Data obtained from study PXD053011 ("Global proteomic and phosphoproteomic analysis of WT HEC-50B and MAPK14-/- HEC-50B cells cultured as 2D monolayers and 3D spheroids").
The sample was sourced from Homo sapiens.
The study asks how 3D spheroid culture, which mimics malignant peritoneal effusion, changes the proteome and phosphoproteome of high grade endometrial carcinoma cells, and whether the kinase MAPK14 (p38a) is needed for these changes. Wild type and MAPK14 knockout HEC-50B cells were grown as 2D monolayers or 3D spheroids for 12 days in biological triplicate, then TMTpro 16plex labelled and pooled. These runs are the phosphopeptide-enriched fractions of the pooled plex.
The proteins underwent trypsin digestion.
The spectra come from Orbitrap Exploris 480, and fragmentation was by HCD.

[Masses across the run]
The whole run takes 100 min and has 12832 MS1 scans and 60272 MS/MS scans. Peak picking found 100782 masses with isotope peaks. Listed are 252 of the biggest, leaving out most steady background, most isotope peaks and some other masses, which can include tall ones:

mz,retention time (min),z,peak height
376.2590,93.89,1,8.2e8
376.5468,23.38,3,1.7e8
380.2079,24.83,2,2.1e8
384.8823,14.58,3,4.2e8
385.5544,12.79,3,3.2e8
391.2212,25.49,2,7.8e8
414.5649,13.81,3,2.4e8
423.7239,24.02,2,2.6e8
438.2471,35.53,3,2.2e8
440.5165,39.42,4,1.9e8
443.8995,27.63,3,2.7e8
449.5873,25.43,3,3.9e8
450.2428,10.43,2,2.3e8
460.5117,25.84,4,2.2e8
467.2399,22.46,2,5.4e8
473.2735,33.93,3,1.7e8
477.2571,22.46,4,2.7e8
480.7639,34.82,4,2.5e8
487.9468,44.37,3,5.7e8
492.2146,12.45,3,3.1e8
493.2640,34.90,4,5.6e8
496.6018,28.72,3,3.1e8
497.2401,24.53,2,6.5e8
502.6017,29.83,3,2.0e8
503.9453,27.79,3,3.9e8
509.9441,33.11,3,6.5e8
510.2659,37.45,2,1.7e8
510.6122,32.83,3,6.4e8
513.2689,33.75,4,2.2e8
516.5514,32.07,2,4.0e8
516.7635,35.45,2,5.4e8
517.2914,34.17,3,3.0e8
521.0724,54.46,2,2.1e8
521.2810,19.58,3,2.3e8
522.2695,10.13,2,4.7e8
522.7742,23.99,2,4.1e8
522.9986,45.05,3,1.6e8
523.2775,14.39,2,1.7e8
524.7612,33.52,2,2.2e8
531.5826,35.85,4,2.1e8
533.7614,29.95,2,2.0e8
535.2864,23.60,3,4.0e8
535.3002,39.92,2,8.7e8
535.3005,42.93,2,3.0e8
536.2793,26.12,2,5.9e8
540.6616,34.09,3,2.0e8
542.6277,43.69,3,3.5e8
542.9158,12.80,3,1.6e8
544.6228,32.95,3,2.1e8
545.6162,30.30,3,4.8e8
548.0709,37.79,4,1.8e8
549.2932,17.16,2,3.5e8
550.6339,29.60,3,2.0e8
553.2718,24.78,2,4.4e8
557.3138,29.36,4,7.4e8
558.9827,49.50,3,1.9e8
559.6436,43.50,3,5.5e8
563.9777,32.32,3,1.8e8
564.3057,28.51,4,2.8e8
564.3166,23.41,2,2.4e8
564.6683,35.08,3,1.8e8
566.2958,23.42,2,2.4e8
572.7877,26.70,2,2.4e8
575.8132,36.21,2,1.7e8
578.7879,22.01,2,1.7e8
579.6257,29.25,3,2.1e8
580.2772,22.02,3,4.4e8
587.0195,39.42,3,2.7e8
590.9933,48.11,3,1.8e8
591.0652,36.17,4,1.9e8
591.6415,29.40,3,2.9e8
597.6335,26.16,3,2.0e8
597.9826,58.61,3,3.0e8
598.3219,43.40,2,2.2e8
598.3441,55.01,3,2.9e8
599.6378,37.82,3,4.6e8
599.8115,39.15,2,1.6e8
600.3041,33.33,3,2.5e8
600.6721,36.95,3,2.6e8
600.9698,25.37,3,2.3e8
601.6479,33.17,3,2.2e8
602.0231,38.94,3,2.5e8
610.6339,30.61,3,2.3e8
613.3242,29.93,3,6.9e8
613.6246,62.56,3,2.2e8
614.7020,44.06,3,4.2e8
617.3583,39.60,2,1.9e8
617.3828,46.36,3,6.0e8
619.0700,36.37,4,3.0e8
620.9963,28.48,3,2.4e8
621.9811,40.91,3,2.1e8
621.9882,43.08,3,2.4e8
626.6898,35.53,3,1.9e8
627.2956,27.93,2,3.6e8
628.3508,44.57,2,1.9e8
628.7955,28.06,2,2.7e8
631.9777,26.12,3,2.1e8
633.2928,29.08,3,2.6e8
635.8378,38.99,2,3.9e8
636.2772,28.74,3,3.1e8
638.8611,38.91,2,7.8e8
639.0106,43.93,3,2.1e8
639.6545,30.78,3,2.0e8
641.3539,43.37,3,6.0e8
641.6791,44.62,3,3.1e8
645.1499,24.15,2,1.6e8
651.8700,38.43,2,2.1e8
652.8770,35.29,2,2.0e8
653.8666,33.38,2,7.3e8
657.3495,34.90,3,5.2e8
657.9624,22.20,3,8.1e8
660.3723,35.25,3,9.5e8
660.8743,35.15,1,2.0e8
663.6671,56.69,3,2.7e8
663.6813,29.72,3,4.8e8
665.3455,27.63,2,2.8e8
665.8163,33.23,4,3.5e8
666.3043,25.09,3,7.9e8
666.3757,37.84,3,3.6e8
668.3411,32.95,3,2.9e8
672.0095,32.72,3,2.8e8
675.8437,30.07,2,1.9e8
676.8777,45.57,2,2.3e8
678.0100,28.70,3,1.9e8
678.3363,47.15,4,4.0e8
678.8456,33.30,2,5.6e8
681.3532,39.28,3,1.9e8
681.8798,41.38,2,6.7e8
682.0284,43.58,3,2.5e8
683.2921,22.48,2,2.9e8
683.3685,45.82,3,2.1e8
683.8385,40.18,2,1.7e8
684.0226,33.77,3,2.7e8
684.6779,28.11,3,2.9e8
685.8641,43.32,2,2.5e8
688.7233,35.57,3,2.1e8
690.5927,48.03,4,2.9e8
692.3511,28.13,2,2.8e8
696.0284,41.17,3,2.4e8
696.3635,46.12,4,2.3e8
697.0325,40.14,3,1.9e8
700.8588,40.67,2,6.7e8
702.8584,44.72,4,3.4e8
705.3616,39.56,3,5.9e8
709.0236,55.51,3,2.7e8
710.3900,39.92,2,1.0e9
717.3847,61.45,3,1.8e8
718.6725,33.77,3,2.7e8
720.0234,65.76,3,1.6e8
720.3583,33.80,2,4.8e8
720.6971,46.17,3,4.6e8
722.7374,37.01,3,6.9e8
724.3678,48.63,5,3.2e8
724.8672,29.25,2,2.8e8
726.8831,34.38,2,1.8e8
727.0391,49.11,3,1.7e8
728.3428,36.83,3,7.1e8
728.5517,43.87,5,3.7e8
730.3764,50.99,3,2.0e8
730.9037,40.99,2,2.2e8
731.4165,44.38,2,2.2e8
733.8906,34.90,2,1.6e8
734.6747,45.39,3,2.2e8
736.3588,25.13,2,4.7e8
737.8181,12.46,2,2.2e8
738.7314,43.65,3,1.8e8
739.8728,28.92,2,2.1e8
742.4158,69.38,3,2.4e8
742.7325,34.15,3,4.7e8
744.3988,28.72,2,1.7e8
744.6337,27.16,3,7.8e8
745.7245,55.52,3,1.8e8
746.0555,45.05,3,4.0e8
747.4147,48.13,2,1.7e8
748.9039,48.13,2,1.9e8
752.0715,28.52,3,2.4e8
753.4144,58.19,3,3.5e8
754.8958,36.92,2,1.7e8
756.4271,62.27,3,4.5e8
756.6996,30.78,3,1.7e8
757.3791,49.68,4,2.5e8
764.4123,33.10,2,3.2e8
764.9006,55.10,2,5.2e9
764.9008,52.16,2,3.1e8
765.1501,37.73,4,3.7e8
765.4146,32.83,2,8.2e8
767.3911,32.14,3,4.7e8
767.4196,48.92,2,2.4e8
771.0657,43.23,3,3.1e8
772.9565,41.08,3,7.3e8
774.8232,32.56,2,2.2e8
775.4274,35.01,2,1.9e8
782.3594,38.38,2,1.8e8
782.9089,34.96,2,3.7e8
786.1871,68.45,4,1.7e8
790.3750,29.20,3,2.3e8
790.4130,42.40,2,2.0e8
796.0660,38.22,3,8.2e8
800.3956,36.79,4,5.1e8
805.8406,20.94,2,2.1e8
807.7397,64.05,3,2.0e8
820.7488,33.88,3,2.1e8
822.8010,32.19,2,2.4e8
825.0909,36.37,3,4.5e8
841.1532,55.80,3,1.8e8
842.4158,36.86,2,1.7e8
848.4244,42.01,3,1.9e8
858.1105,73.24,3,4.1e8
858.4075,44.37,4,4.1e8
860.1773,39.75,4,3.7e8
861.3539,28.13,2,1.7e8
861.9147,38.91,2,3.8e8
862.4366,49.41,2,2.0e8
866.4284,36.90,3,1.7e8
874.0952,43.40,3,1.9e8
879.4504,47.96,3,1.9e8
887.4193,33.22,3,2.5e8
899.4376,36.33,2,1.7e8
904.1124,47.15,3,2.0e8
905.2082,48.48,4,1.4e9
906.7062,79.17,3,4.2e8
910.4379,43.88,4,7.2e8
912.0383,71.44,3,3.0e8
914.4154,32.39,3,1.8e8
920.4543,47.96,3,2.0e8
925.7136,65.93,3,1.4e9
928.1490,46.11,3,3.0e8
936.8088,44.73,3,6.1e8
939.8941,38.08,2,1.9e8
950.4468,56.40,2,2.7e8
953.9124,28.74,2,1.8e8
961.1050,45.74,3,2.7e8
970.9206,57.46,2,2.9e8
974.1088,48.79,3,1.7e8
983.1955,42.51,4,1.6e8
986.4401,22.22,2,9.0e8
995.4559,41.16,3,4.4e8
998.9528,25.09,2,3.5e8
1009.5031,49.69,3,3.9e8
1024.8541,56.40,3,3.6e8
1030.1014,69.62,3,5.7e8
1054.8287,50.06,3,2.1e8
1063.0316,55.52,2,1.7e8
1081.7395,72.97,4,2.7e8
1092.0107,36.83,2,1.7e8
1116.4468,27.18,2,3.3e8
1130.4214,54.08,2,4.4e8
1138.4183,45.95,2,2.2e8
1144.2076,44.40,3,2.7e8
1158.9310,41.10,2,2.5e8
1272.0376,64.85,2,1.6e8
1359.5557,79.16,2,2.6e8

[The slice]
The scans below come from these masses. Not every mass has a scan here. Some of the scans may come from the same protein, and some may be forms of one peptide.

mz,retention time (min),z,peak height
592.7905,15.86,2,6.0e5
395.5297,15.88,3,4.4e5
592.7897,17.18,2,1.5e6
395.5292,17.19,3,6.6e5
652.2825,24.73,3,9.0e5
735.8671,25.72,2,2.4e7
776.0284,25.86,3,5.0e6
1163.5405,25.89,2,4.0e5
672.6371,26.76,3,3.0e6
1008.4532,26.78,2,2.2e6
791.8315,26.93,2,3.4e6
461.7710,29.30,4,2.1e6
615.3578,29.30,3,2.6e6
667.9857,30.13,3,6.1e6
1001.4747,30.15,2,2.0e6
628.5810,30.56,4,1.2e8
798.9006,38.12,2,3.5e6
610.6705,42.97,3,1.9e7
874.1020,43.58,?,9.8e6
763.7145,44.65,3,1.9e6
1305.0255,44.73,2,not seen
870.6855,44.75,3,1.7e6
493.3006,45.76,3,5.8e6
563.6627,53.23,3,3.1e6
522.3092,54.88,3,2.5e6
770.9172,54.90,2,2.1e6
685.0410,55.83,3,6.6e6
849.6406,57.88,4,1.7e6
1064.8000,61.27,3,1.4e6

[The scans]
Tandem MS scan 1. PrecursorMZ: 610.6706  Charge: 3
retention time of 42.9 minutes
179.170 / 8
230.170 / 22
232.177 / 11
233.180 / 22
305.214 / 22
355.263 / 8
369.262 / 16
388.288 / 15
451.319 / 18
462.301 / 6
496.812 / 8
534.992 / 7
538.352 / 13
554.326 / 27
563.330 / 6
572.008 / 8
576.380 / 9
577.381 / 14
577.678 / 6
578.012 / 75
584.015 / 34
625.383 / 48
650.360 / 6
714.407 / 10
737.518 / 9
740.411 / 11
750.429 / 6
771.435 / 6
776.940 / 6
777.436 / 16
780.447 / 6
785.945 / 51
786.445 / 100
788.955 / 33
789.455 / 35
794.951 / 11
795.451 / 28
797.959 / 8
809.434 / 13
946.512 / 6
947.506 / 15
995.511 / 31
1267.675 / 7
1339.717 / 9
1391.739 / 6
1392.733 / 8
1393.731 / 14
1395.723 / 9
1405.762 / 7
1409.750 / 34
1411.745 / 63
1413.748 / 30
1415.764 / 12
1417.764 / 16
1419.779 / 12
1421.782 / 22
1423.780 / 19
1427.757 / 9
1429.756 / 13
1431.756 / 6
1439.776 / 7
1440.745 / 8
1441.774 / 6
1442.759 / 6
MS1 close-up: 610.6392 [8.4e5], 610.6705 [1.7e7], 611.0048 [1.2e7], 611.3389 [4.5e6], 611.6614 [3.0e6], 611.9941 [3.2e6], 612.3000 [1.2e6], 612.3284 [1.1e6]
Suggested sequence: [+304.2071]-K[+304.2071]WS[+79.9663]DSSK[+304.2071], probability 0.99
Protein: Cyclin-dependent kinase 12 (CDK12, Q9NYV4)
Explained peaks: 578.012 [prec-H3PO4(3+)]; 625.383 [y3]; 995.511 [y6-H3PO4]; 554.326 [b4-H3PO4(2+)]; 305.214 [cleaved tag]; 451.319 [y1]; 369.262 [b1(2+)]; 538.352 [y2]; 809.434 [y5-H3PO4]; 740.411 [y4]; 737.518 [b1]; 496.812 [b3-H3PO4(2+)]; 462.301 [b2(2+)]

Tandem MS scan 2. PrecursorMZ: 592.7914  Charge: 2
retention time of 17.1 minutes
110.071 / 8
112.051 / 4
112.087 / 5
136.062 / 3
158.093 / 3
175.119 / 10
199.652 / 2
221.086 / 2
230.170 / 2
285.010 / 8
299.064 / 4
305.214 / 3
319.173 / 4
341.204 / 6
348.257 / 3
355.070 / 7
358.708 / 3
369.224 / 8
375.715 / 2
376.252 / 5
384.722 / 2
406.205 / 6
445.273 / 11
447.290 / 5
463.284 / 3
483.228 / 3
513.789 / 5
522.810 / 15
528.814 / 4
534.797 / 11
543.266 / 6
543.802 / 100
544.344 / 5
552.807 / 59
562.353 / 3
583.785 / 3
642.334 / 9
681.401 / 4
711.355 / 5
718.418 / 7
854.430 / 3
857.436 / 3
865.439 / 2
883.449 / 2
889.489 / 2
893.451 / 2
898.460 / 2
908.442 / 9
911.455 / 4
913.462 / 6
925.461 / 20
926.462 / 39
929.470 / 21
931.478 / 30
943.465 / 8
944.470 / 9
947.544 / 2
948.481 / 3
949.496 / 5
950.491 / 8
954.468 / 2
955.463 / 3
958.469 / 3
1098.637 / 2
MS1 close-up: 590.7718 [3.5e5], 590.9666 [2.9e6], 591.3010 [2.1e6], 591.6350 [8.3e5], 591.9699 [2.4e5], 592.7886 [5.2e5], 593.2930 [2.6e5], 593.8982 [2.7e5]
Suggested sequence: [+304.2071]-AS[+79.9663]VHSSGR, probability 0.99
Protein: FACT complex subunit SPT16 (SUPT16H, Q9Y5B9)
Explained peaks: 543.802 [prec-H3PO4(2+)]; 445.273 [b2-H3PO4]; 175.119 [y1]; 642.334 [y6]; 110.071 [immonium H]; 341.204 [b4-H3PO4(2+)]; 406.205 [y4]; 543.266 [y5]; 544.344 [b3-H3PO4]; 711.355 [y7-H3PO4]; 112.087 [immonium R-NH3]; 376.252 [b1]; 681.401 [b4-H3PO4]; 319.173 [y3]; 305.214 [cleaved tag]; 583.785 [prec-H2O(2+)]; 158.093 [y1-NH3]; 348.257 [a1]; 384.722 [b5-H3PO4(2+)]

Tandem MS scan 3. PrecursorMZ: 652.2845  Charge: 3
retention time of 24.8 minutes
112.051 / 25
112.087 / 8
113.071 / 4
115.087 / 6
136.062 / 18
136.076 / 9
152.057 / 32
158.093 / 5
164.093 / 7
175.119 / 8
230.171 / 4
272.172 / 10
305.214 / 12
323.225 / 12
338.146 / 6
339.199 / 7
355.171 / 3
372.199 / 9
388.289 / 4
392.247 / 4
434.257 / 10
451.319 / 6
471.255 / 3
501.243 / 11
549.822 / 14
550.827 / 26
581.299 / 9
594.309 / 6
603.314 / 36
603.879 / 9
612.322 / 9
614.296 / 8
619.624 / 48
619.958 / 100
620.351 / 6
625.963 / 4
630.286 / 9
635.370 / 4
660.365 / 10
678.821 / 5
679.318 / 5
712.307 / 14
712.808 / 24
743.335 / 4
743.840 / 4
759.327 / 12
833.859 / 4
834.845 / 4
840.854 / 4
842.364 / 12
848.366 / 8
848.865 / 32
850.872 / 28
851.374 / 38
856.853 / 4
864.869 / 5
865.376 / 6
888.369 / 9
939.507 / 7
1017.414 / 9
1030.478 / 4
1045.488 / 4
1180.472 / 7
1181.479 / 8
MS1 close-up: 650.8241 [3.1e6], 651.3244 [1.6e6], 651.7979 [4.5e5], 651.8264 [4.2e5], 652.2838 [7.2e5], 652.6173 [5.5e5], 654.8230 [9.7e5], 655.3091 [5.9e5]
Suggested sequence: [+304.2071]-ESRYEEEEEQS[+79.9663]R, probability 0.99
Protein: FACT complex subunit SPT16 (SUPT16H, Q9Y5B9)
Explained peaks: 619.958 [prec-H3PO4(3+) M+1]; 619.624 [prec-H3PO4(3+)]; 712.808 [y11-H3PO4(2+) M+1]; 712.307 [y11-H3PO4(2+)]; 305.214 [cleaved tag]; 759.327 [y6-H3PO4]; 501.243 [y4-H3PO4]; 434.257 [b1]; 660.365 [b3-NH3]; 372.199 [y3-H3PO4]; 1017.414 [y8-H3PO4]; 136.076 [immonium Y]; 888.369 [y7-H3PO4]; 630.286 [y5-H3PO4]; 175.119 [y1]; 112.087 [immonium R-NH3]; 614.296 [b7(2+)]; 1181.479 [y9-H3PO4 M+1]; 1180.472 [y9-H3PO4]; 339.199 [b3(2+)]; 679.318 [b8(2+) M+1]; 678.821 [b8(2+)]; 158.093 [y1-NH3]; 743.840 [b9(2+) M+1]; 743.335 [b9(2+)]

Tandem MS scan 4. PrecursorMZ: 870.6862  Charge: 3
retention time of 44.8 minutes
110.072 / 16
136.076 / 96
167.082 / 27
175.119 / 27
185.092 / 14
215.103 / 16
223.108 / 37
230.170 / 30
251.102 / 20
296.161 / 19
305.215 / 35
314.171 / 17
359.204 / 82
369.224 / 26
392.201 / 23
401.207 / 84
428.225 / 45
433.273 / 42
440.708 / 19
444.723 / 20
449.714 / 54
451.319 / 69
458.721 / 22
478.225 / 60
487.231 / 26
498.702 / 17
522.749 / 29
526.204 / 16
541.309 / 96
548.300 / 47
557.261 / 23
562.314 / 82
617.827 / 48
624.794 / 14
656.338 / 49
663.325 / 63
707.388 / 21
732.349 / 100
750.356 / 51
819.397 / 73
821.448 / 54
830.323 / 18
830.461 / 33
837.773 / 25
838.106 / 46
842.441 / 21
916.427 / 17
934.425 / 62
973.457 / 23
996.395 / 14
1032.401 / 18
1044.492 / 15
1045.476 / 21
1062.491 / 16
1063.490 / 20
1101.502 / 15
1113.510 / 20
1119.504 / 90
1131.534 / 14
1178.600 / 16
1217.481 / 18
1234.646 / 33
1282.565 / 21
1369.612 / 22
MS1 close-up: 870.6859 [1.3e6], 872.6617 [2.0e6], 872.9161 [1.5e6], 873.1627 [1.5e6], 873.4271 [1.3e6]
Suggested sequence: [+304.2071]-QDDS[+79.9663]PSGASYGQDYDLS[+79.9663]PSR isolated at M+1, probability 0.90; or [+304.2071]-QDDSPS[+79.9663]GASYGQDYDLS[+79.9663]PSR isolated at M+1, probability 0.10
The site of the modification is ambiguous.
Protein: Cyclin-dependent kinase 12 (CDK12, Q9NYV4)
Explained peaks for the first candidate: 732.349 [b4-H3PO4]; 541.309 [y5-H3PO4]; 136.076 [immonium Y]; 1119.504 [y10-H3PO4]; 359.204 [y3]; 819.397 [y7-H3PO4]; 663.325 [b3]; 934.425 [y8-H3PO4]; 656.338 [y6-H3PO4]; 548.300 [b2]; 428.225 [y4-H3PO4]; 433.273 [b1]; 223.108 [internal-SY-CO]; 305.215 [cleaved tag]; 175.119 [y1]; 167.082 [internal-PS-H2O]; 973.457 [b7-H3PO4]; 1369.612 [y12-H3PO4]; 1282.565 [y11-H3PO4]; 251.102 [internal-SY]; 1063.490 [y9-H3PO4 M+1]; 1032.401 [y8]; 830.323 [b4]; 1217.481 [y10]; 916.427 [b6-H3PO4]; 1062.491 [y9-H3PO4]; 526.204 [y4]; 1044.492 [b8-H3PO4]; 1131.534 [b9-H3PO4]; 996.395 [b6-H2O]; 185.092 [internal-PS]

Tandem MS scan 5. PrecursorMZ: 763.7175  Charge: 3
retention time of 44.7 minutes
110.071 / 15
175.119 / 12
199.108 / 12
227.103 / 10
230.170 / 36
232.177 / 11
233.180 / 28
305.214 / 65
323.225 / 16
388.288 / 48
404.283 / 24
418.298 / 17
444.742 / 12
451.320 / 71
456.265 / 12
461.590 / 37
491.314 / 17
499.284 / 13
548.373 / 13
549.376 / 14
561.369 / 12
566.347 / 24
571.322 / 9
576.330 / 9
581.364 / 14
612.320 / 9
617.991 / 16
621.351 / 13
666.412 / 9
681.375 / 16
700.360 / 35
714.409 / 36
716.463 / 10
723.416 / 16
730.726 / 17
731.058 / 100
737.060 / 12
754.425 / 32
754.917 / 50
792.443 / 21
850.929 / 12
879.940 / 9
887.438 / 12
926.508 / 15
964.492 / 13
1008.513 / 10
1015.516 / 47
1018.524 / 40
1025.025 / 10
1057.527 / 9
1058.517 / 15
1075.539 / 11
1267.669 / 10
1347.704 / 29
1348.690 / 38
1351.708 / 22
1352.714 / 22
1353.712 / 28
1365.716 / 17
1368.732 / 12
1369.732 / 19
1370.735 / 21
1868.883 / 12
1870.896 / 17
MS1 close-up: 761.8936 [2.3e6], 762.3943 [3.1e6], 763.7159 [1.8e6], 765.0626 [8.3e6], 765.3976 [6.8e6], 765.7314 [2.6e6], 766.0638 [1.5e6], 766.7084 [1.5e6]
Suggested sequence: [+304.2071]-LYNS[+79.9663]EESRPYTNK[+304.2071], probability 0.45; or [+304.2071]-LYNSEES[+79.9663]RPYTNK[+304.2071], probability 0.40
The site of the modification is ambiguous.
Protein: Cyclin-dependent kinase 12 (CDK12, Q9NYV4)
Explained peaks for the first candidate: 731.058 [prec-H3PO4(3+)]; 451.320 [y1]; 305.214 [cleaved tag]; 418.298 [b1]; 926.508 [y5]; 581.364 [b2]; 887.438 [y12-H3PO4(2+)]; 576.330 [y7-H2O(2+)]; 666.412 [y3]

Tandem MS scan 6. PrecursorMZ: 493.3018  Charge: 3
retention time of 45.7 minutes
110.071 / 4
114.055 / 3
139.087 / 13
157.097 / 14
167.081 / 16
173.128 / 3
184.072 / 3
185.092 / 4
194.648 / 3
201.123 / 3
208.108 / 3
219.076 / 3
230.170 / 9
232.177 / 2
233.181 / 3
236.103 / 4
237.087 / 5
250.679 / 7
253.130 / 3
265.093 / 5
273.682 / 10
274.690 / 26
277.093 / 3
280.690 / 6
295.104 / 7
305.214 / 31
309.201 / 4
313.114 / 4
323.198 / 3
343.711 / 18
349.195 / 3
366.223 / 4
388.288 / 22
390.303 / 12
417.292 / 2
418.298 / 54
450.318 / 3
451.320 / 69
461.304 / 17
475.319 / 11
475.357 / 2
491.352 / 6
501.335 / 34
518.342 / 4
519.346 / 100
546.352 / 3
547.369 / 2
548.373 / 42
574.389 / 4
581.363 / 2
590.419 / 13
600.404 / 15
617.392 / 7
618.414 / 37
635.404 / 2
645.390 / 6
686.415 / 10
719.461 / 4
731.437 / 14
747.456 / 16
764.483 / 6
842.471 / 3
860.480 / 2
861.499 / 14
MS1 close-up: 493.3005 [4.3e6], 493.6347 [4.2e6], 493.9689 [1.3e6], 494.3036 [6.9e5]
Suggested sequence: [+304.2071]-LPSGSPSPK[+304.2071], probability 0.95
Protein: Ubiquitin carboxyl-terminal hydrolase 36 (USP36, Q9P275)
Explained peaks: 451.320 [y1]; 418.298 [b1]; 548.373 [y2]; 305.214 [cleaved tag]; 274.690 [y2(2+)]; 390.303 [a1]; 617.392 [y3-H2O]; 309.201 [y3-H2O(2+)]; 574.389 [a3]; 635.404 [y3]

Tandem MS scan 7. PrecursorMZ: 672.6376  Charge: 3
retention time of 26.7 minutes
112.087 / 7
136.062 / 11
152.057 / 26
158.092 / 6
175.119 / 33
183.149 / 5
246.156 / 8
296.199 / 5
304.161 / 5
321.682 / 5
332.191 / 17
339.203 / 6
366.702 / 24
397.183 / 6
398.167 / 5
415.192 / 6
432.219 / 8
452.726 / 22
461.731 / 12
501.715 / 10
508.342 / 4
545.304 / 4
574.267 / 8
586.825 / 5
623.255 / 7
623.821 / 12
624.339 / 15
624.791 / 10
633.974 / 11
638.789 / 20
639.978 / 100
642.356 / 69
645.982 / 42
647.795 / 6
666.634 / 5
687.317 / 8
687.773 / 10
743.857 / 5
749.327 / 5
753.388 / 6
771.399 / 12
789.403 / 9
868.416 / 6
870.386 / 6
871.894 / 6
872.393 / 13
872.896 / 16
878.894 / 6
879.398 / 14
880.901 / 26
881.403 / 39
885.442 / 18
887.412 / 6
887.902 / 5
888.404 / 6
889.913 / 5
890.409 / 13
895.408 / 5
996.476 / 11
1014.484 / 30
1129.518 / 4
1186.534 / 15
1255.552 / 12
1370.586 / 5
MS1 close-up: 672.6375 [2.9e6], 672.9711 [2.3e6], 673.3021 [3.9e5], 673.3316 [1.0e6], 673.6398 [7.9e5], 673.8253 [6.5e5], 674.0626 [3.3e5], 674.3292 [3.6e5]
Suggested sequence: [+304.2071]-SRDS[+79.9663]GDENEPIQER, probability 0.98
Protein: Palladin (PALLD, Q8WX93)
Explained peaks: 639.978 [prec-H3PO4(3+)]; 642.356 [y5]; 175.119 [y1]; 1014.484 [y8]; 366.702 [b4-H3PO4(2+)]; 452.726 [b6-H3PO4(2+)]; 638.789 [b9-H3PO4(2+)]; 885.442 [y7]; 332.191 [b3(2+)]; 1186.534 [y10]; 771.399 [y6]; 1255.552 [y11-H3PO4]; 996.476 [y8-H2O]; 687.773 [b9(2+)]; 501.715 [b6(2+)]; 432.219 [y3]; 687.317 [b10-H3PO4(2+)]; 574.267 [b8-H3PO4(2+)]; 623.255 [b8(2+)]; 112.087 [immonium R-NH3]; 339.203 [internal-PIQ]; 158.092 [y1-NH3]; 415.192 [y3-NH3]; 753.388 [y6-H2O]; 868.416 [y7-NH3]; 743.857 [b11-H3PO4(2+)]; 304.161 [y2]; 666.634 [prec-H2O(3+)]; 321.682 [y5(2+)]; 1370.586 [y12-H3PO4]; 545.304 [y4]; 1129.518 [y9]

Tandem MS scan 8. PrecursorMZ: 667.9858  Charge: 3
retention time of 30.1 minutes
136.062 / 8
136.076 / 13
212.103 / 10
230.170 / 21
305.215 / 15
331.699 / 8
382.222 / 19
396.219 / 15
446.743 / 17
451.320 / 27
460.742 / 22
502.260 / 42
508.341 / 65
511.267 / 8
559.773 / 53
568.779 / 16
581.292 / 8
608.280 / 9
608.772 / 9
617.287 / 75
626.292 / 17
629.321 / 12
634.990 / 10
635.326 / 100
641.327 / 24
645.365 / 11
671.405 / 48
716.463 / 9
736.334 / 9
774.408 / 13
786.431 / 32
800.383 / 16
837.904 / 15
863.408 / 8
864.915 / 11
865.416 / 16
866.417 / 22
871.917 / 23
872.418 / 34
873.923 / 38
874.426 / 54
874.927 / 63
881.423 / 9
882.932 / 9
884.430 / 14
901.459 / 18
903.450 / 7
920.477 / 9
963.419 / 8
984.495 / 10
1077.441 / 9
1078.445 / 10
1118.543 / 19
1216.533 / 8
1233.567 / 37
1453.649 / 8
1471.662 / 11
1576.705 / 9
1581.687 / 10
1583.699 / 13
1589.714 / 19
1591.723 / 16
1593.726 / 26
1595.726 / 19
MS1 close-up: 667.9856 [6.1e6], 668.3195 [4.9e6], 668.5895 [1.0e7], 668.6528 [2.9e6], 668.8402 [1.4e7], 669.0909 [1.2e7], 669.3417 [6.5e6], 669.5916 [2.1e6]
Suggested sequence: [+304.2071]-RSNEET[+79.9663]DDYGK[+304.2071], probability 0.99
Protein: Cyclin-dependent kinase 12 (CDK12, Q9NYV4)
Explained peaks: 635.326 [prec-H3PO4(3+)]; 617.287 [b8-H3PO4(2+)]; 508.341 [y2]; 559.773 [b7-H3PO4(2+)]; 671.405 [y3]; 502.260 [b6-H3PO4(2+)]; 1233.567 [b8-H3PO4]; 786.431 [y4]; 451.320 [y1]; 460.742 [b5(2+)]; 1118.543 [b7-H3PO4]; 901.459 [y5]; 396.219 [b4(2+)]; 305.215 [cleaved tag]; 884.430 [y5-NH3]; 136.076 [immonium Y]; 774.408 [b4-NH3]; 645.365 [b3-NH3]; 984.495 [y6-H3PO4]; 920.477 [b5]; 331.699 [b3(2+)]; 1453.649 [b10-H3PO4]; 903.450 [b5-NH3]

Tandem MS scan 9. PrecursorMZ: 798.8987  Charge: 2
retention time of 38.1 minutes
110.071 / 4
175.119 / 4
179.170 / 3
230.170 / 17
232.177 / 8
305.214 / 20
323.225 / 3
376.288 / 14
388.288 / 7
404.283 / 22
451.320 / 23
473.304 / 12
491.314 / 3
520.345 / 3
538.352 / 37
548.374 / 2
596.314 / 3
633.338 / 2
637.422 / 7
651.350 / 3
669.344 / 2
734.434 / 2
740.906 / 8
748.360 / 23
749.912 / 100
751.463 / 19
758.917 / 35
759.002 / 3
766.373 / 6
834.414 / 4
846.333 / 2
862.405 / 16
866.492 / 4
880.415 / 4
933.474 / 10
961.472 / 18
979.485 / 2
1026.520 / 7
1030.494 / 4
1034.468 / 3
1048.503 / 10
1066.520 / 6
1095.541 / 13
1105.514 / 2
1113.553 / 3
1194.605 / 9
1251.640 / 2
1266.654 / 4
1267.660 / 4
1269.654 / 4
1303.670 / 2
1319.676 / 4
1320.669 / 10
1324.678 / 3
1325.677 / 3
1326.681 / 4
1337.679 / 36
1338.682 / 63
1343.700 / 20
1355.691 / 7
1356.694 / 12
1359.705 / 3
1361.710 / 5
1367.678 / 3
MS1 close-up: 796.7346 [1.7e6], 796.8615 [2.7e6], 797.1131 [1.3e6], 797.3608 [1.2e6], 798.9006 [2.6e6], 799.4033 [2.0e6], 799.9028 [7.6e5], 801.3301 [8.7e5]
Suggested sequence: [+304.2071]-VS[+79.9663]C[+57.0215]DNVSK[+304.2071], probability 0.99
Protein: Integrator complex subunit 12 (INTS12, Q96CB8)
Explained peaks: 749.912 [prec-H3PO4(2+)]; 538.352 [y2]; 748.360 [b4-H3PO4]; 451.320 [y1]; 404.283 [b1]; 305.214 [cleaved tag]; 751.463 [y4]; 961.472 [b6-H3PO4]; 862.405 [b5-H3PO4]; 376.288 [a1]; 1095.541 [y7-H3PO4]; 473.304 [b2-H3PO4]; 1048.503 [b7-H3PO4]; 637.422 [y3]; 1026.520 [y6]; 866.492 [y5]; 520.345 [y2-H2O]; 846.333 [b4]; 633.338 [b3-H3PO4]; 734.434 [y4-NH3]

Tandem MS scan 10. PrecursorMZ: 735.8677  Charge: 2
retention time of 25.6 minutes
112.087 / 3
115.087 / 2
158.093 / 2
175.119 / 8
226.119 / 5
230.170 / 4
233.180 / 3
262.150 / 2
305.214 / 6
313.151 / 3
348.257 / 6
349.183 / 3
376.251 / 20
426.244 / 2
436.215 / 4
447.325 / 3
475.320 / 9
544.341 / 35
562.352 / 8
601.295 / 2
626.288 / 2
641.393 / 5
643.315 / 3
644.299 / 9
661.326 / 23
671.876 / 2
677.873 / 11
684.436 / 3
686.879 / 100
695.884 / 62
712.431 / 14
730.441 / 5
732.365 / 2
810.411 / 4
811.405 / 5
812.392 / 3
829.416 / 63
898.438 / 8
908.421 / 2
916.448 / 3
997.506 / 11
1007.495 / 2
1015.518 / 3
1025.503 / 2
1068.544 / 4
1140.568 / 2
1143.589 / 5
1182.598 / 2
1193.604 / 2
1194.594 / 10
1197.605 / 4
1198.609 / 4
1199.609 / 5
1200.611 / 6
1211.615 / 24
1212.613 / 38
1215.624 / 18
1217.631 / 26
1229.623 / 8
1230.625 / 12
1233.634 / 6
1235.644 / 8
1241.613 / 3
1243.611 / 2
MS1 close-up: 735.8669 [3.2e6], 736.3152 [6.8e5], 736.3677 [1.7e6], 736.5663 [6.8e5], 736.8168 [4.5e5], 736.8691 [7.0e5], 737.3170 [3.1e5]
Suggested sequence: [+304.2071]-AVS[+79.9663]PAPQSSSR, probability 0.99
Protein: Ubiquitin carboxyl-terminal hydrolase 36 (USP36, Q9P275)
Explained peaks: 686.879 [prec-H3PO4(2+)]; 829.416 [y8]; 544.341 [b3-H3PO4]; 661.326 [y6]; 376.251 [b1]; 712.431 [b5-H3PO4]; 997.506 [y10-H3PO4]; 644.299 [y6-NH3]; 475.320 [b2]; 898.438 [y9-H3PO4]; 175.119 [y1]; 348.257 [a1]; 305.214 [cleaved tag]; 226.119 [internal-PQ]; 811.405 [y8-H2O]; 641.393 [b4-H3PO4]; 810.411 [b5]; 436.215 [y4]; 643.315 [y6-H2O]; 112.087 [immonium R-NH3]; 812.392 [y8-NH3]; 313.151 [internal-PQS]; 447.325 [a2]; 349.183 [y3]; 732.365 [y7]; 262.150 [y2]; 158.093 [y1-NH3]

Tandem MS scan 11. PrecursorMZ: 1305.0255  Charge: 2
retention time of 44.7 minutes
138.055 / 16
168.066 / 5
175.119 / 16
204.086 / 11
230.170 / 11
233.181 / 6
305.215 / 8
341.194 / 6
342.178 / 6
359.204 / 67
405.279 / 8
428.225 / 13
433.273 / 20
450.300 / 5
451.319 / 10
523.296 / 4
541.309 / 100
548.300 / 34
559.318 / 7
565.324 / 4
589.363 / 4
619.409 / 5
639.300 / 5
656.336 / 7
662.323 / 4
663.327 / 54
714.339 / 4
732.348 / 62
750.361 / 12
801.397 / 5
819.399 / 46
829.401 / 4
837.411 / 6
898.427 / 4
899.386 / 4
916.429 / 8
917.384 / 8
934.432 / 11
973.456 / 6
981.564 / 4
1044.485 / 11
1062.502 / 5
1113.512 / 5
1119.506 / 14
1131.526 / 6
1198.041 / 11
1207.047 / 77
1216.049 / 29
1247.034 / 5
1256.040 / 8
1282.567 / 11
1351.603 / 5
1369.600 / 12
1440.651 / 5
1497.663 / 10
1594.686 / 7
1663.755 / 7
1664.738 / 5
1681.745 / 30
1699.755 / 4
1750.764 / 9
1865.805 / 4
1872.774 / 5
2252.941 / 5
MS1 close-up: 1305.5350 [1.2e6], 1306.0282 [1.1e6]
Suggested sequence: [+304.2071]-QDDS[+79.9663]PSGASYGQDYDLS[+79.9663]PSR, probability 0.90; or [+304.2071]-QDDSPS[+79.9663]GASYGQDYDLS[+79.9663]PSR, probability 0.10
The site of the modification is ambiguous.
Protein: Cyclin-dependent kinase 12 (CDK12, Q9NYV4)
Explained peaks for the first candidate: 541.309 [y5-H3PO4]; 359.204 [y3]; 732.348 [b4-H3PO4]; 663.327 [b3]; 819.399 [y7-H3PO4]; 548.300 [b2]; 1681.745 [y16-H3PO4]; 433.273 [b1]; 175.119 [y1]; 1119.506 [y10-H3PO4]; 428.225 [y4-H3PO4]; 1369.600 [y12-H3PO4]; 1044.485 [b8-H3PO4]; 1282.567 [y11-H3PO4]; 934.432 [y8-H3PO4]; 1497.663 [y14-H3PO4]; 405.279 [a1]; 917.384 [y7]; 1256.040 [prec-H3PO4(2+)]; 916.429 [b6-H3PO4]; 305.215 [cleaved tag]; 1594.686 [b13-H3PO4]; 656.336 [y6-H3PO4]; 973.456 [b7-H3PO4]; 341.194 [y3-H2O]; 1131.526 [b9-H3PO4]; 342.178 [y3-NH3]; 1440.651 [y13-H3PO4]; 1351.603 [b11-H3PO4]; 1872.774 [b15-H3PO4]; 829.401 [b5-H3PO4]

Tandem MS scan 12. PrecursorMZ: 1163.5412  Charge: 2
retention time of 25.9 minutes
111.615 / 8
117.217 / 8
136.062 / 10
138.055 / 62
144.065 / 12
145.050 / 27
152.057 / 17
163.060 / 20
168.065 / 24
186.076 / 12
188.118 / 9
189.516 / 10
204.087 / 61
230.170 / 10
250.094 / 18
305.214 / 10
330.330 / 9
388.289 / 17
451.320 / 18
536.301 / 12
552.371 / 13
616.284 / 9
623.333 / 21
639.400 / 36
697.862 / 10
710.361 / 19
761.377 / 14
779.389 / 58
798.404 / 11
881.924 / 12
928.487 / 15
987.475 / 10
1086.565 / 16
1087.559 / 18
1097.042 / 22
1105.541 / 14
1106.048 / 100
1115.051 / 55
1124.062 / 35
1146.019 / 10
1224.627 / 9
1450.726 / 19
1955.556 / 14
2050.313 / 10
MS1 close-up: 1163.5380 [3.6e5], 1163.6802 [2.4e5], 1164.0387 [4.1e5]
Suggested sequence: [+304.2071]-GSSSSS[+79.9663]PEHSASSDSTK[+304.2071], probability 0.95
Protein: Ubiquitin carboxyl-terminal hydrolase 36 (USP36, Q9P275)
Explained peaks: 779.389 [b6-H3PO4]; 639.400 [y3]; 623.333 [b4]; 710.361 [b5]; 1087.559 [y8 M+1]; 451.320 [y1]; 1086.565 [y8]; 928.487 [y6]; 552.371 [y2]; 536.301 [b3]; 305.214 [cleaved tag]

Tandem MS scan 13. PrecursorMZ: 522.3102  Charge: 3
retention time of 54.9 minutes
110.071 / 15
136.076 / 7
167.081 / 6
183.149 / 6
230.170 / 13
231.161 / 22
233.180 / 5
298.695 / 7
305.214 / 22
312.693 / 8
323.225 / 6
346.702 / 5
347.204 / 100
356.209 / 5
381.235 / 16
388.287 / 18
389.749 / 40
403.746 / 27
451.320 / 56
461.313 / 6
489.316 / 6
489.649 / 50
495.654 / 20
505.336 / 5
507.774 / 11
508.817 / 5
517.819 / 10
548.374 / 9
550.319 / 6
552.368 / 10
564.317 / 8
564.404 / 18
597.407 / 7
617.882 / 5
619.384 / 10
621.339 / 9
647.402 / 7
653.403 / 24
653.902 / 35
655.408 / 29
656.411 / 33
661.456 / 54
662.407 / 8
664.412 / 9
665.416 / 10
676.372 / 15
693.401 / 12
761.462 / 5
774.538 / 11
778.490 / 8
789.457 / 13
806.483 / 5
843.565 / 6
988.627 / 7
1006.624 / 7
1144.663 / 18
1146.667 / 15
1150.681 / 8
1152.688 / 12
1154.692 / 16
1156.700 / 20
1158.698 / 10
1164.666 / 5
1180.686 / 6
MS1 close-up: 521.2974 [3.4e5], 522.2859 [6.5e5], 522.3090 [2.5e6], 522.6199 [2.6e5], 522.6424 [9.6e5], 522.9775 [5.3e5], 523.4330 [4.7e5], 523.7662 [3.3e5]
Suggested sequence: [+304.2071]-RYS[+79.9663]LPLK[+304.2071], probability 0.99
Protein: ER degradation-enhancing alpha-mannosidase-like protein 1 (EDEM1, Q92611)
Explained peaks: 347.204 [b3-H3PO4(2+)]; 451.320 [y1]; 661.456 [y3]; 489.649 [prec-H3PO4(3+)]; 403.746 [b4-H3PO4(2+)]; 305.214 [cleaved tag]; 231.161 [b1(2+)]; 564.404 [y2]; 693.401 [b3-H3PO4]; 774.538 [y4]; 312.693 [b2(2+)]; 1006.624 [y6-H3PO4]; 136.076 [immonium Y]; 461.313 [b1]; 843.565 [y5-H3PO4]; 508.817 [b6-H3PO4(2+)]; 806.483 [b4-H3PO4]

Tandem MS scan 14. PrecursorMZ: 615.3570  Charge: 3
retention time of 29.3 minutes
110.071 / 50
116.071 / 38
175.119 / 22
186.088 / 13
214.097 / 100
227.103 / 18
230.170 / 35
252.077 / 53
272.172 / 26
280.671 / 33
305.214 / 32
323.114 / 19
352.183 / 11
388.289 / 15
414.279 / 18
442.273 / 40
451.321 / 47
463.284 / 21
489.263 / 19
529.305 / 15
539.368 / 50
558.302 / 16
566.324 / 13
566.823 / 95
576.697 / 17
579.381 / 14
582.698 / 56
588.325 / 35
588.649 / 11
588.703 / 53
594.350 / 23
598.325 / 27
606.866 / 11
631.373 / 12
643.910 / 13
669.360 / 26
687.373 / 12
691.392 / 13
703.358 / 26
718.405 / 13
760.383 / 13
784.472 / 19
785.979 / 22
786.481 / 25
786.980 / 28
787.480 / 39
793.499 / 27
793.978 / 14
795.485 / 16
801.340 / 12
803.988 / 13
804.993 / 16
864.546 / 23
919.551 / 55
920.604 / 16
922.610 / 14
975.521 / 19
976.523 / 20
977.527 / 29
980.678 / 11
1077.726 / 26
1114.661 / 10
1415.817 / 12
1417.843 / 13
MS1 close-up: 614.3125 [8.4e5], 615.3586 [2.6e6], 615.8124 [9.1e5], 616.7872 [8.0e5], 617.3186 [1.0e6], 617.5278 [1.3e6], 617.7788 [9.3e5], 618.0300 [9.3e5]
Suggested sequence: [+304.2071]-HSS[+79.9663]APPK[+304.2071]K[+304.2071], probability 0.85
Protein: FACT complex subunit SPT16 (SUPT16H, Q9Y5B9)
Explained peaks: 582.698 [prec-H3PO4(3+)]; 539.368 [y4(2+)]; 110.071 [immonium H]; 451.321 [y1]; 442.273 [b1]; 305.214 [cleaved tag]; 598.325 [b3-H3PO4]; 1077.726 [y4]; 669.360 [b4-H3PO4]; 414.279 [a1]; 529.305 [b2]; 980.678 [y3]

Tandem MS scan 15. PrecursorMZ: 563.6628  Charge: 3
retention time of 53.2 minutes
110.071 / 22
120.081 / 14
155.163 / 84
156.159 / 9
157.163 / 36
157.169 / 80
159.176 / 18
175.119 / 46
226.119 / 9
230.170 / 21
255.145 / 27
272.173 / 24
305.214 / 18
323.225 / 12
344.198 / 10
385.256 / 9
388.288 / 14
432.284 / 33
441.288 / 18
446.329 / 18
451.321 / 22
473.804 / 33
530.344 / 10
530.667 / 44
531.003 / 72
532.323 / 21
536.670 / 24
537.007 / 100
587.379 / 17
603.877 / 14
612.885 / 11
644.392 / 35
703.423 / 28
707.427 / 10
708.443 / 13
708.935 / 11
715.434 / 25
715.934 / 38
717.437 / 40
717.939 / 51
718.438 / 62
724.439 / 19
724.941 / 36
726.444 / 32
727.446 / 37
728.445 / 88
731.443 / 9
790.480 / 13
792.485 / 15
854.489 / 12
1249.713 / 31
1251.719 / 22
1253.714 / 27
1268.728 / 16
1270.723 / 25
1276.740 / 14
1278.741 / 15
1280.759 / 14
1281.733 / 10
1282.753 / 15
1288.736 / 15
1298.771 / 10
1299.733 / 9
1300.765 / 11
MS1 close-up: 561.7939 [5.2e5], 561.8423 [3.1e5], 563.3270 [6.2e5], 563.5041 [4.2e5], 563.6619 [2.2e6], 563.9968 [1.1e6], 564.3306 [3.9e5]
Suggested sequence: [+304.2071]-K[+304.2071]GS[+79.9663]PVFLPR, probability 0.99
Protein: Cyclin-dependent kinase 12 (CDK12, Q9NYV4)
Explained peaks: 728.445 [y6]; 531.003 [prec-H3PO4(3+)]; 175.119 [y1]; 432.284 [b3-H3PO4(2+)]; 255.145 [y2-NH3]; 272.173 [y2]; 532.323 [y4]; 305.214 [cleaved tag]; 120.081 [immonium F]; 603.877 [b6-H3PO4(2+)]; 854.489 [y8-H3PO4]; 344.198 [internal-PVF]; 530.344 [b5-H3PO4(2+)]; 385.256 [y3]

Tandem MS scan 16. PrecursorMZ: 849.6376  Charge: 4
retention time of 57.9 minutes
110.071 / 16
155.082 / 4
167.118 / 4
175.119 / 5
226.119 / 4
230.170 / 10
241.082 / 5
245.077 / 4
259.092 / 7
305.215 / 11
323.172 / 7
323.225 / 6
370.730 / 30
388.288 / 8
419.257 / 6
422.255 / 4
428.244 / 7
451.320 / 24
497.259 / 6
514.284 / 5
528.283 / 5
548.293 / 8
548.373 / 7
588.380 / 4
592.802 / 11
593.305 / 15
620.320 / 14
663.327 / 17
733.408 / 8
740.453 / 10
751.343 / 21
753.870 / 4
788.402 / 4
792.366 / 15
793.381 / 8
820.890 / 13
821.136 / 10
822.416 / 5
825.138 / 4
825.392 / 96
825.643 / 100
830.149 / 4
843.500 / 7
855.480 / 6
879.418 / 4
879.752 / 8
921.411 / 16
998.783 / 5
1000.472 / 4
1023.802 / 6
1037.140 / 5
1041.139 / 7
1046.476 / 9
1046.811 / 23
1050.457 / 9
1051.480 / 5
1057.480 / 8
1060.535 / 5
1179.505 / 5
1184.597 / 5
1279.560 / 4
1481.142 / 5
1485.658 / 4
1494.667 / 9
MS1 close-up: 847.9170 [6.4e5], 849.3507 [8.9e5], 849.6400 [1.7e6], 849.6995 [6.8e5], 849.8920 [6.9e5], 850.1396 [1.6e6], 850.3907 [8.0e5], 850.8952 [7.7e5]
Suggested sequence: [+304.2071]-NEDEEEEEEEK[+304.2071]DEAEDLLGRGS[+79.9663]R, probability 0.99
Protein: FACT complex subunit SPT16 (SUPT16H, Q9Y5B9)
Explained peaks: 370.730 [y7-H3PO4(2+)]; 663.327 [b3]; 921.411 [b5]; 792.366 [b4]; 593.305 [y11-H3PO4(2+) M+1]; 592.802 [y11-H3PO4(2+)]; 305.215 [cleaved tag]; 740.453 [y7-H3PO4]; 1050.457 [b6]; 548.293 [b2]; 1057.480 [b12(2+)]; 428.244 [y8-H3PO4(2+)]; 855.480 [y8-H3PO4]; 419.257 [b1]; 175.119 [y1]; 514.284 [y5-H3PO4]; 528.283 [y10-H3PO4(2+)]; 1179.505 [b7]; 1184.597 [y11-H3PO4]; 1279.560 [b16(2+)]; 825.138 [prec-H3PO4(4+)]

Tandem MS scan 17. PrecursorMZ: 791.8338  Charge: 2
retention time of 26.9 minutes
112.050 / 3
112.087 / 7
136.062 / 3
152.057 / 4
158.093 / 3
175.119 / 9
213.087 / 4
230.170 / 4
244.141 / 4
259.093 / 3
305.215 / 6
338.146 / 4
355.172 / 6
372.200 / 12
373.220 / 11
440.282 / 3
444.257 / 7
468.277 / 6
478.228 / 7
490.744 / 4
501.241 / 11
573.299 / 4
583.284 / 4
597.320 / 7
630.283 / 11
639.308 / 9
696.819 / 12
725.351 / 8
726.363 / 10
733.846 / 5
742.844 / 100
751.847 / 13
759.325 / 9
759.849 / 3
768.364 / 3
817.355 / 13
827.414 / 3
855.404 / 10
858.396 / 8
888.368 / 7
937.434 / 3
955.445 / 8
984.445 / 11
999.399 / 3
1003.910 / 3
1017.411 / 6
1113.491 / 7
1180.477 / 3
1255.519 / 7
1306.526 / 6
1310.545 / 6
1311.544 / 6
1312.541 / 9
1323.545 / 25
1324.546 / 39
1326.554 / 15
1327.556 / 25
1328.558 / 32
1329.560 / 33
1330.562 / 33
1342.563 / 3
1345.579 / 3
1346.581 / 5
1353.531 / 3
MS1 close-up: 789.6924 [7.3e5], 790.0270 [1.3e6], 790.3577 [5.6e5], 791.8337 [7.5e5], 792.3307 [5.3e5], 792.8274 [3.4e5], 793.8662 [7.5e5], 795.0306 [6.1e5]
Suggested sequence: [+304.2071]-YEEEEEQS[+79.9663]R, probability 0.99
Protein: FACT complex subunit SPT16 (SUPT16H, Q9Y5B9)
Explained peaks: 742.844 [prec-H3PO4(2+)]; 372.200 [y3-H3PO4]; 984.445 [b5]; 501.241 [y4-H3PO4]; 630.283 [y5-H3PO4]; 726.363 [b3]; 855.404 [b4]; 175.119 [y1]; 759.325 [y6-H3PO4]; 597.320 [b2]; 112.087 [immonium R-NH3]; 888.368 [y7-H3PO4]; 1113.491 [b6]; 468.277 [b1]; 1017.411 [y8-H3PO4]; 305.215 [cleaved tag]; 244.141 [y2-H3PO4]; 827.414 [a4]; 440.282 [a1]; 158.093 [y1-NH3]

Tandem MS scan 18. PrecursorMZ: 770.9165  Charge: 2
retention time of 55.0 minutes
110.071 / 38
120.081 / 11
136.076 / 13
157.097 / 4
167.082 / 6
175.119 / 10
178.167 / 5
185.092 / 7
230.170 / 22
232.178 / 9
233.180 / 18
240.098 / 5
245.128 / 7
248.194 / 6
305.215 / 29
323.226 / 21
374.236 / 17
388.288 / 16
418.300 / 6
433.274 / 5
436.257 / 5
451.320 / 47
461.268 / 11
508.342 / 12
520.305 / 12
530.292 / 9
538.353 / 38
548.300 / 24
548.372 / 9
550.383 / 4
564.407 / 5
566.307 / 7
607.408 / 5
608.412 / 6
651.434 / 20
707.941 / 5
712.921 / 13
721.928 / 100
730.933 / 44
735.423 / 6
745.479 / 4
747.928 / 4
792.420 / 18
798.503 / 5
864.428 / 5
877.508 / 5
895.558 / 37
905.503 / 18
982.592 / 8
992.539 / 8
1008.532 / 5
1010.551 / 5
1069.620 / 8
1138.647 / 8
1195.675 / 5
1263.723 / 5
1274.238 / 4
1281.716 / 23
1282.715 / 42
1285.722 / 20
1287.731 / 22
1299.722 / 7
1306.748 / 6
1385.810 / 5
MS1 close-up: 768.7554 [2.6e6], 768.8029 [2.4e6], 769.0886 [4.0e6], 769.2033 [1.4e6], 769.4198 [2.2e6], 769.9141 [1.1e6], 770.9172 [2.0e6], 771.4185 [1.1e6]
Suggested sequence: [+304.2071]-S[+79.9663]SSPFLSK[+304.2071], probability 0.95
Protein: Cyclin-dependent kinase 12 (CDK12, Q9NYV4)
Explained peaks: 721.928 [prec-H3PO4(2+)]; 451.320 [y1]; 538.353 [y2]; 895.558 [y5]; 305.215 [cleaved tag]; 548.300 [b3-H3PO4]; 651.434 [y3]; 905.503 [b6-H3PO4]; 792.420 [b5-H3PO4]; 120.081 [immonium F]; 461.268 [b2-H3PO4]; 982.592 [y6]; 992.539 [b7-H3PO4]; 1069.620 [y7]; 798.503 [y4]

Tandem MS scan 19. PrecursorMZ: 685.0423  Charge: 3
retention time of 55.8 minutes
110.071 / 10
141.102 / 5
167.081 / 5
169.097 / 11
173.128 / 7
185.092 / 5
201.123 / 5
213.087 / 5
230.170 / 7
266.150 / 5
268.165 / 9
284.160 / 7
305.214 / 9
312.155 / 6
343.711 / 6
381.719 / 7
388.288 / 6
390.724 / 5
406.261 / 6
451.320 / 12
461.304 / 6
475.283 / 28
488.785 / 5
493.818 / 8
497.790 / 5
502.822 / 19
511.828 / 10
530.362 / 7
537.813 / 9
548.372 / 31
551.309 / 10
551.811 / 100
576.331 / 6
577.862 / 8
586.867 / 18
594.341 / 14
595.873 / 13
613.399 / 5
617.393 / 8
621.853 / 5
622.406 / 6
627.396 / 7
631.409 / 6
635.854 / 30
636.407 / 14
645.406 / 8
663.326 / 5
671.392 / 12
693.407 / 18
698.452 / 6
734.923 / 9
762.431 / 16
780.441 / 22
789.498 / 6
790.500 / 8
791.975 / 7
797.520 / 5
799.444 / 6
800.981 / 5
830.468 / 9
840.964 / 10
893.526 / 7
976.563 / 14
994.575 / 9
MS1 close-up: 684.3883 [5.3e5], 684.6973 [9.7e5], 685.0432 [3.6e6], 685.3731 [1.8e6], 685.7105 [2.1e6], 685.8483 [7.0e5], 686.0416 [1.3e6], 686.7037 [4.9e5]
Suggested sequence: [+304.2071]-TTSVSLTIGSSS[+79.9663]PK[+304.2071], probability 0.90; or [+304.2071]-TTSVSLTIGSS[+79.9663]SPK[+304.2071], probability 0.05
The site of the modification is ambiguous.
Protein: Palladin (PALLD, Q8WX93)
Explained peaks for the first candidate: 548.372 [y2]; 780.441 [b5]; 693.407 [b4]; 762.431 [b5-H2O]; 594.341 [b3]; 976.563 [b7-H2O]; 451.320 [y1]; 994.575 [b7]; 305.214 [cleaved tag]; 617.393 [y3-H3PO4]; 530.362 [y2-H2O]; 893.526 [b6]; 406.261 [b1]; 576.331 [b3-H2O]

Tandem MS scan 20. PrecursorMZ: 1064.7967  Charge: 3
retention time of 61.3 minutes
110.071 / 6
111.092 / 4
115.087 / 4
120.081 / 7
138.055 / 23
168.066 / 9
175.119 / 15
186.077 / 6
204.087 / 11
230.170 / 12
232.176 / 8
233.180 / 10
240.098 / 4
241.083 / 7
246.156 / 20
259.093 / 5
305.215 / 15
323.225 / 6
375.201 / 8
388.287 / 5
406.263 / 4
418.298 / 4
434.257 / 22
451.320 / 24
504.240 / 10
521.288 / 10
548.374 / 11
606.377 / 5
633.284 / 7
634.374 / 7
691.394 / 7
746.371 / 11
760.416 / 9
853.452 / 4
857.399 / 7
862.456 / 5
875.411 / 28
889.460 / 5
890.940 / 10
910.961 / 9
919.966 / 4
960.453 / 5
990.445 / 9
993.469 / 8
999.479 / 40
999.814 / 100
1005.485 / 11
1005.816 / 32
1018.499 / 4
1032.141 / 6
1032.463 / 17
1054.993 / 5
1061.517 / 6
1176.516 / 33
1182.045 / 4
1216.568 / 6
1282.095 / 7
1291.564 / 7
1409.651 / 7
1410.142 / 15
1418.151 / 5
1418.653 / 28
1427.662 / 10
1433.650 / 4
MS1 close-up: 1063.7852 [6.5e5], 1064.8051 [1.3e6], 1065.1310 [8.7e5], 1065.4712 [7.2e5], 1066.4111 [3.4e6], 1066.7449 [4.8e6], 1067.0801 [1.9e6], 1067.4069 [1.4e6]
Suggested sequence: [+304.2071]-ESLGS[+79.9663]EEES[+79.9663]GK[+304.2071]DWDELEEEAR, probability 0.99
Protein: FACT complex subunit SPT16 (SUPT16H, Q9Y5B9)
Explained peaks: 1176.516 [y9]; 875.411 [y7]; 434.257 [b1]; 246.156 [y2]; 175.119 [y1]; 305.215 [cleaved tag]; 746.371 [y6]; 504.240 [y4]; 521.288 [b2]; 890.940 [y12(2+)]; 990.445 [y8]; 760.416 [b5-H3PO4]; 375.201 [y3]; 691.394 [b4]; 633.284 [y5]; 857.399 [y7-H2O]; 634.374 [b3]; 1032.141 [prec-H3PO4(3+)]; 606.377 [a3]; 889.460 [b6-H3PO4]; 406.263 [a1]; 1018.499 [b7-H3PO4]

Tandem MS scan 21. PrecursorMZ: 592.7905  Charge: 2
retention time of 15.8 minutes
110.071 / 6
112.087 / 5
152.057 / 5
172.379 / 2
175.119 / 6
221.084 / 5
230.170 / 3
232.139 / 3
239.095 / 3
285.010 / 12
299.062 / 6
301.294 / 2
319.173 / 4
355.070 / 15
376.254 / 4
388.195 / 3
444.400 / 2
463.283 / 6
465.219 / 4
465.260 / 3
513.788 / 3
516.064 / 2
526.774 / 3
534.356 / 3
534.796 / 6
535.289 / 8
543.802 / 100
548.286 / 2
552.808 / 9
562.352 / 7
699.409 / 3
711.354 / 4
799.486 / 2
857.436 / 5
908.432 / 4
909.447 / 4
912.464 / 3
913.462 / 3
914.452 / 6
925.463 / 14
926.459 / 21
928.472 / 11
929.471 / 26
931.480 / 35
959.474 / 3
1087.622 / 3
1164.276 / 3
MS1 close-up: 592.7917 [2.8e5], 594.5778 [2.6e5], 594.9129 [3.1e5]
Same precursor as scan 2. A modification may sit on another residue here, which would move the fragments between the two sites. Recurring here: that scan's b1, y1 and y3.
Suggested sequence: [+304.2071]-ASVHS[+79.9663]SGR, probability 0.95
Protein: FACT complex subunit SPT16 (SUPT16H, Q9Y5B9)
Explained peaks: 543.802 [prec-H3PO4(2+)]; 562.352 [b3]; 175.119 [y1]; 110.071 [immonium H]; 463.283 [b2]; 112.087 [immonium R-NH3]; 319.173 [y3]; 711.354 [y7-H3PO4]; 376.254 [b1]; 699.409 [b4]; 534.356 [a3]; 388.195 [y4-H3PO4]; 232.139 [y2]

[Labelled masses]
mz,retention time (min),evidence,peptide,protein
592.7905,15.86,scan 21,[+304.2071]-ASVHS[+79.9663]SGR,SUPT16H
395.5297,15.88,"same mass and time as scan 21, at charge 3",[+304.2071]-ASVHS[+79.9663]SGR,SUPT16H
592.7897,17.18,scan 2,[+304.2071]-AS[+79.9663]VHSSGR,SUPT16H
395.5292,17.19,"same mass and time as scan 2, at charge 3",[+304.2071]-AS[+79.9663]VHSSGR,SUPT16H
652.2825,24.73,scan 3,[+304.2071]-ESRYEEEEEQS[+79.9663]R,SUPT16H
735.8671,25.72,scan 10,[+304.2071]-AVS[+79.9663]PAPQSSSR,USP36
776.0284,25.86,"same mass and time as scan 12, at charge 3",[+304.2071]-GSSSSS[+79.9663]PEHSASSDSTK[+304.2071],USP36
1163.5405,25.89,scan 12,[+304.2071]-GSSSSS[+79.9663]PEHSASSDSTK[+304.2071],USP36
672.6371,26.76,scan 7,[+304.2071]-SRDS[+79.9663]GDENEPIQER,PALLD
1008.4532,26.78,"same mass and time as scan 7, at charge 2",[+304.2071]-SRDS[+79.9663]GDENEPIQER,PALLD
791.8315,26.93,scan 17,[+304.2071]-YEEEEEQS[+79.9663]R,SUPT16H
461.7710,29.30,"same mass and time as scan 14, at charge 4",[+304.2071]-HSS[+79.9663]APPK[+304.2071]K[+304.2071],SUPT16H
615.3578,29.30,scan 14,[+304.2071]-HSS[+79.9663]APPK[+304.2071]K[+304.2071],SUPT16H
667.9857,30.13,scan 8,[+304.2071]-RSNEET[+79.9663]DDYGK[+304.2071],CDK12
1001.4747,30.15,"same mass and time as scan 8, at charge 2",[+304.2071]-RSNEET[+79.9663]DDYGK[+304.2071],CDK12
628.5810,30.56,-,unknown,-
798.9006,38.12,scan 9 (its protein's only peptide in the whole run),[+304.2071]-VS[+79.9663]C[+57.0215]DNVSK[+304.2071],INTS12 (rests on one peptide)
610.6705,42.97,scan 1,[+304.2071]-K[+304.2071]WS[+79.9663]DSSK[+304.2071],CDK12
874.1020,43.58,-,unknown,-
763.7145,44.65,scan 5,[+304.2071]-LYNS[+79.9663]EESRPYTNK[+304.2071] (site uncertain),CDK12
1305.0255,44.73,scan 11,[+304.2071]-QDDS[+79.9663]PSGASYGQDYDLS[+79.9663]PSR (site uncertain),CDK12
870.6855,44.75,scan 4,[+304.2071]-QDDS[+79.9663]PSGASYGQDYDLS[+79.9663]PSR isolated at M+1 (site uncertain),CDK12
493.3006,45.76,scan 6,[+304.2071]-LPSGSPSPK[+304.2071],USP36
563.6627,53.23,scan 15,[+304.2071]-K[+304.2071]GS[+79.9663]PVFLPR,CDK12
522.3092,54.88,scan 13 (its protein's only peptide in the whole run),[+304.2071]-RYS[+79.9663]LPLK[+304.2071],EDEM1 (rests on one peptide)
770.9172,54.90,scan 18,[+304.2071]-S[+79.9663]SSPFLSK[+304.2071],CDK12
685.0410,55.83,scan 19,[+304.2071]-TTSVSLTIGSSS[+79.9663]PK[+304.2071] (site uncertain),PALLD
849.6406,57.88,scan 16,[+304.2071]-NEDEEEEEEEK[+304.2071]DEAEDLLGRGS[+79.9663]R,SUPT16H
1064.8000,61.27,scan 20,[+304.2071]-ESLGS[+79.9663]EEES[+79.9663]GK[+304.2071]DWDELEEEAR,SUPT16H

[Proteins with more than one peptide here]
- Scans 1, 4, 5, 8, 11, 15 and 18: 6 peptides of Cyclin-dependent kinase 12 (CDK12, Q9NYV4). These scans cover residues 153-163, 226-252, 332-339, 421-429 and 883-895 of its 1490 residues.
- Scans 2, 3, 14, 16, 17, 20 and 21: 6 peptides of FACT complex subunit SPT16 (SUPT16H, Q9Y5B9). These scans cover residues 434-456, 978-998, 1003-1014, 1022-1029 and 1037-1044 of its 1047 residues.
- Scans 6, 10 and 12: 3 peptides of Ubiquitin carboxyl-terminal hydrolase 36 (USP36, Q9P275). These scans cover residues 509-517, 609-625 and 740-750 of its 1123 residues.
- Scans 7 and 19: 2 peptides of Palladin (PALLD, Q8WX93). These scans cover residues 390-403 and 1118-1131 of its 1383 residues.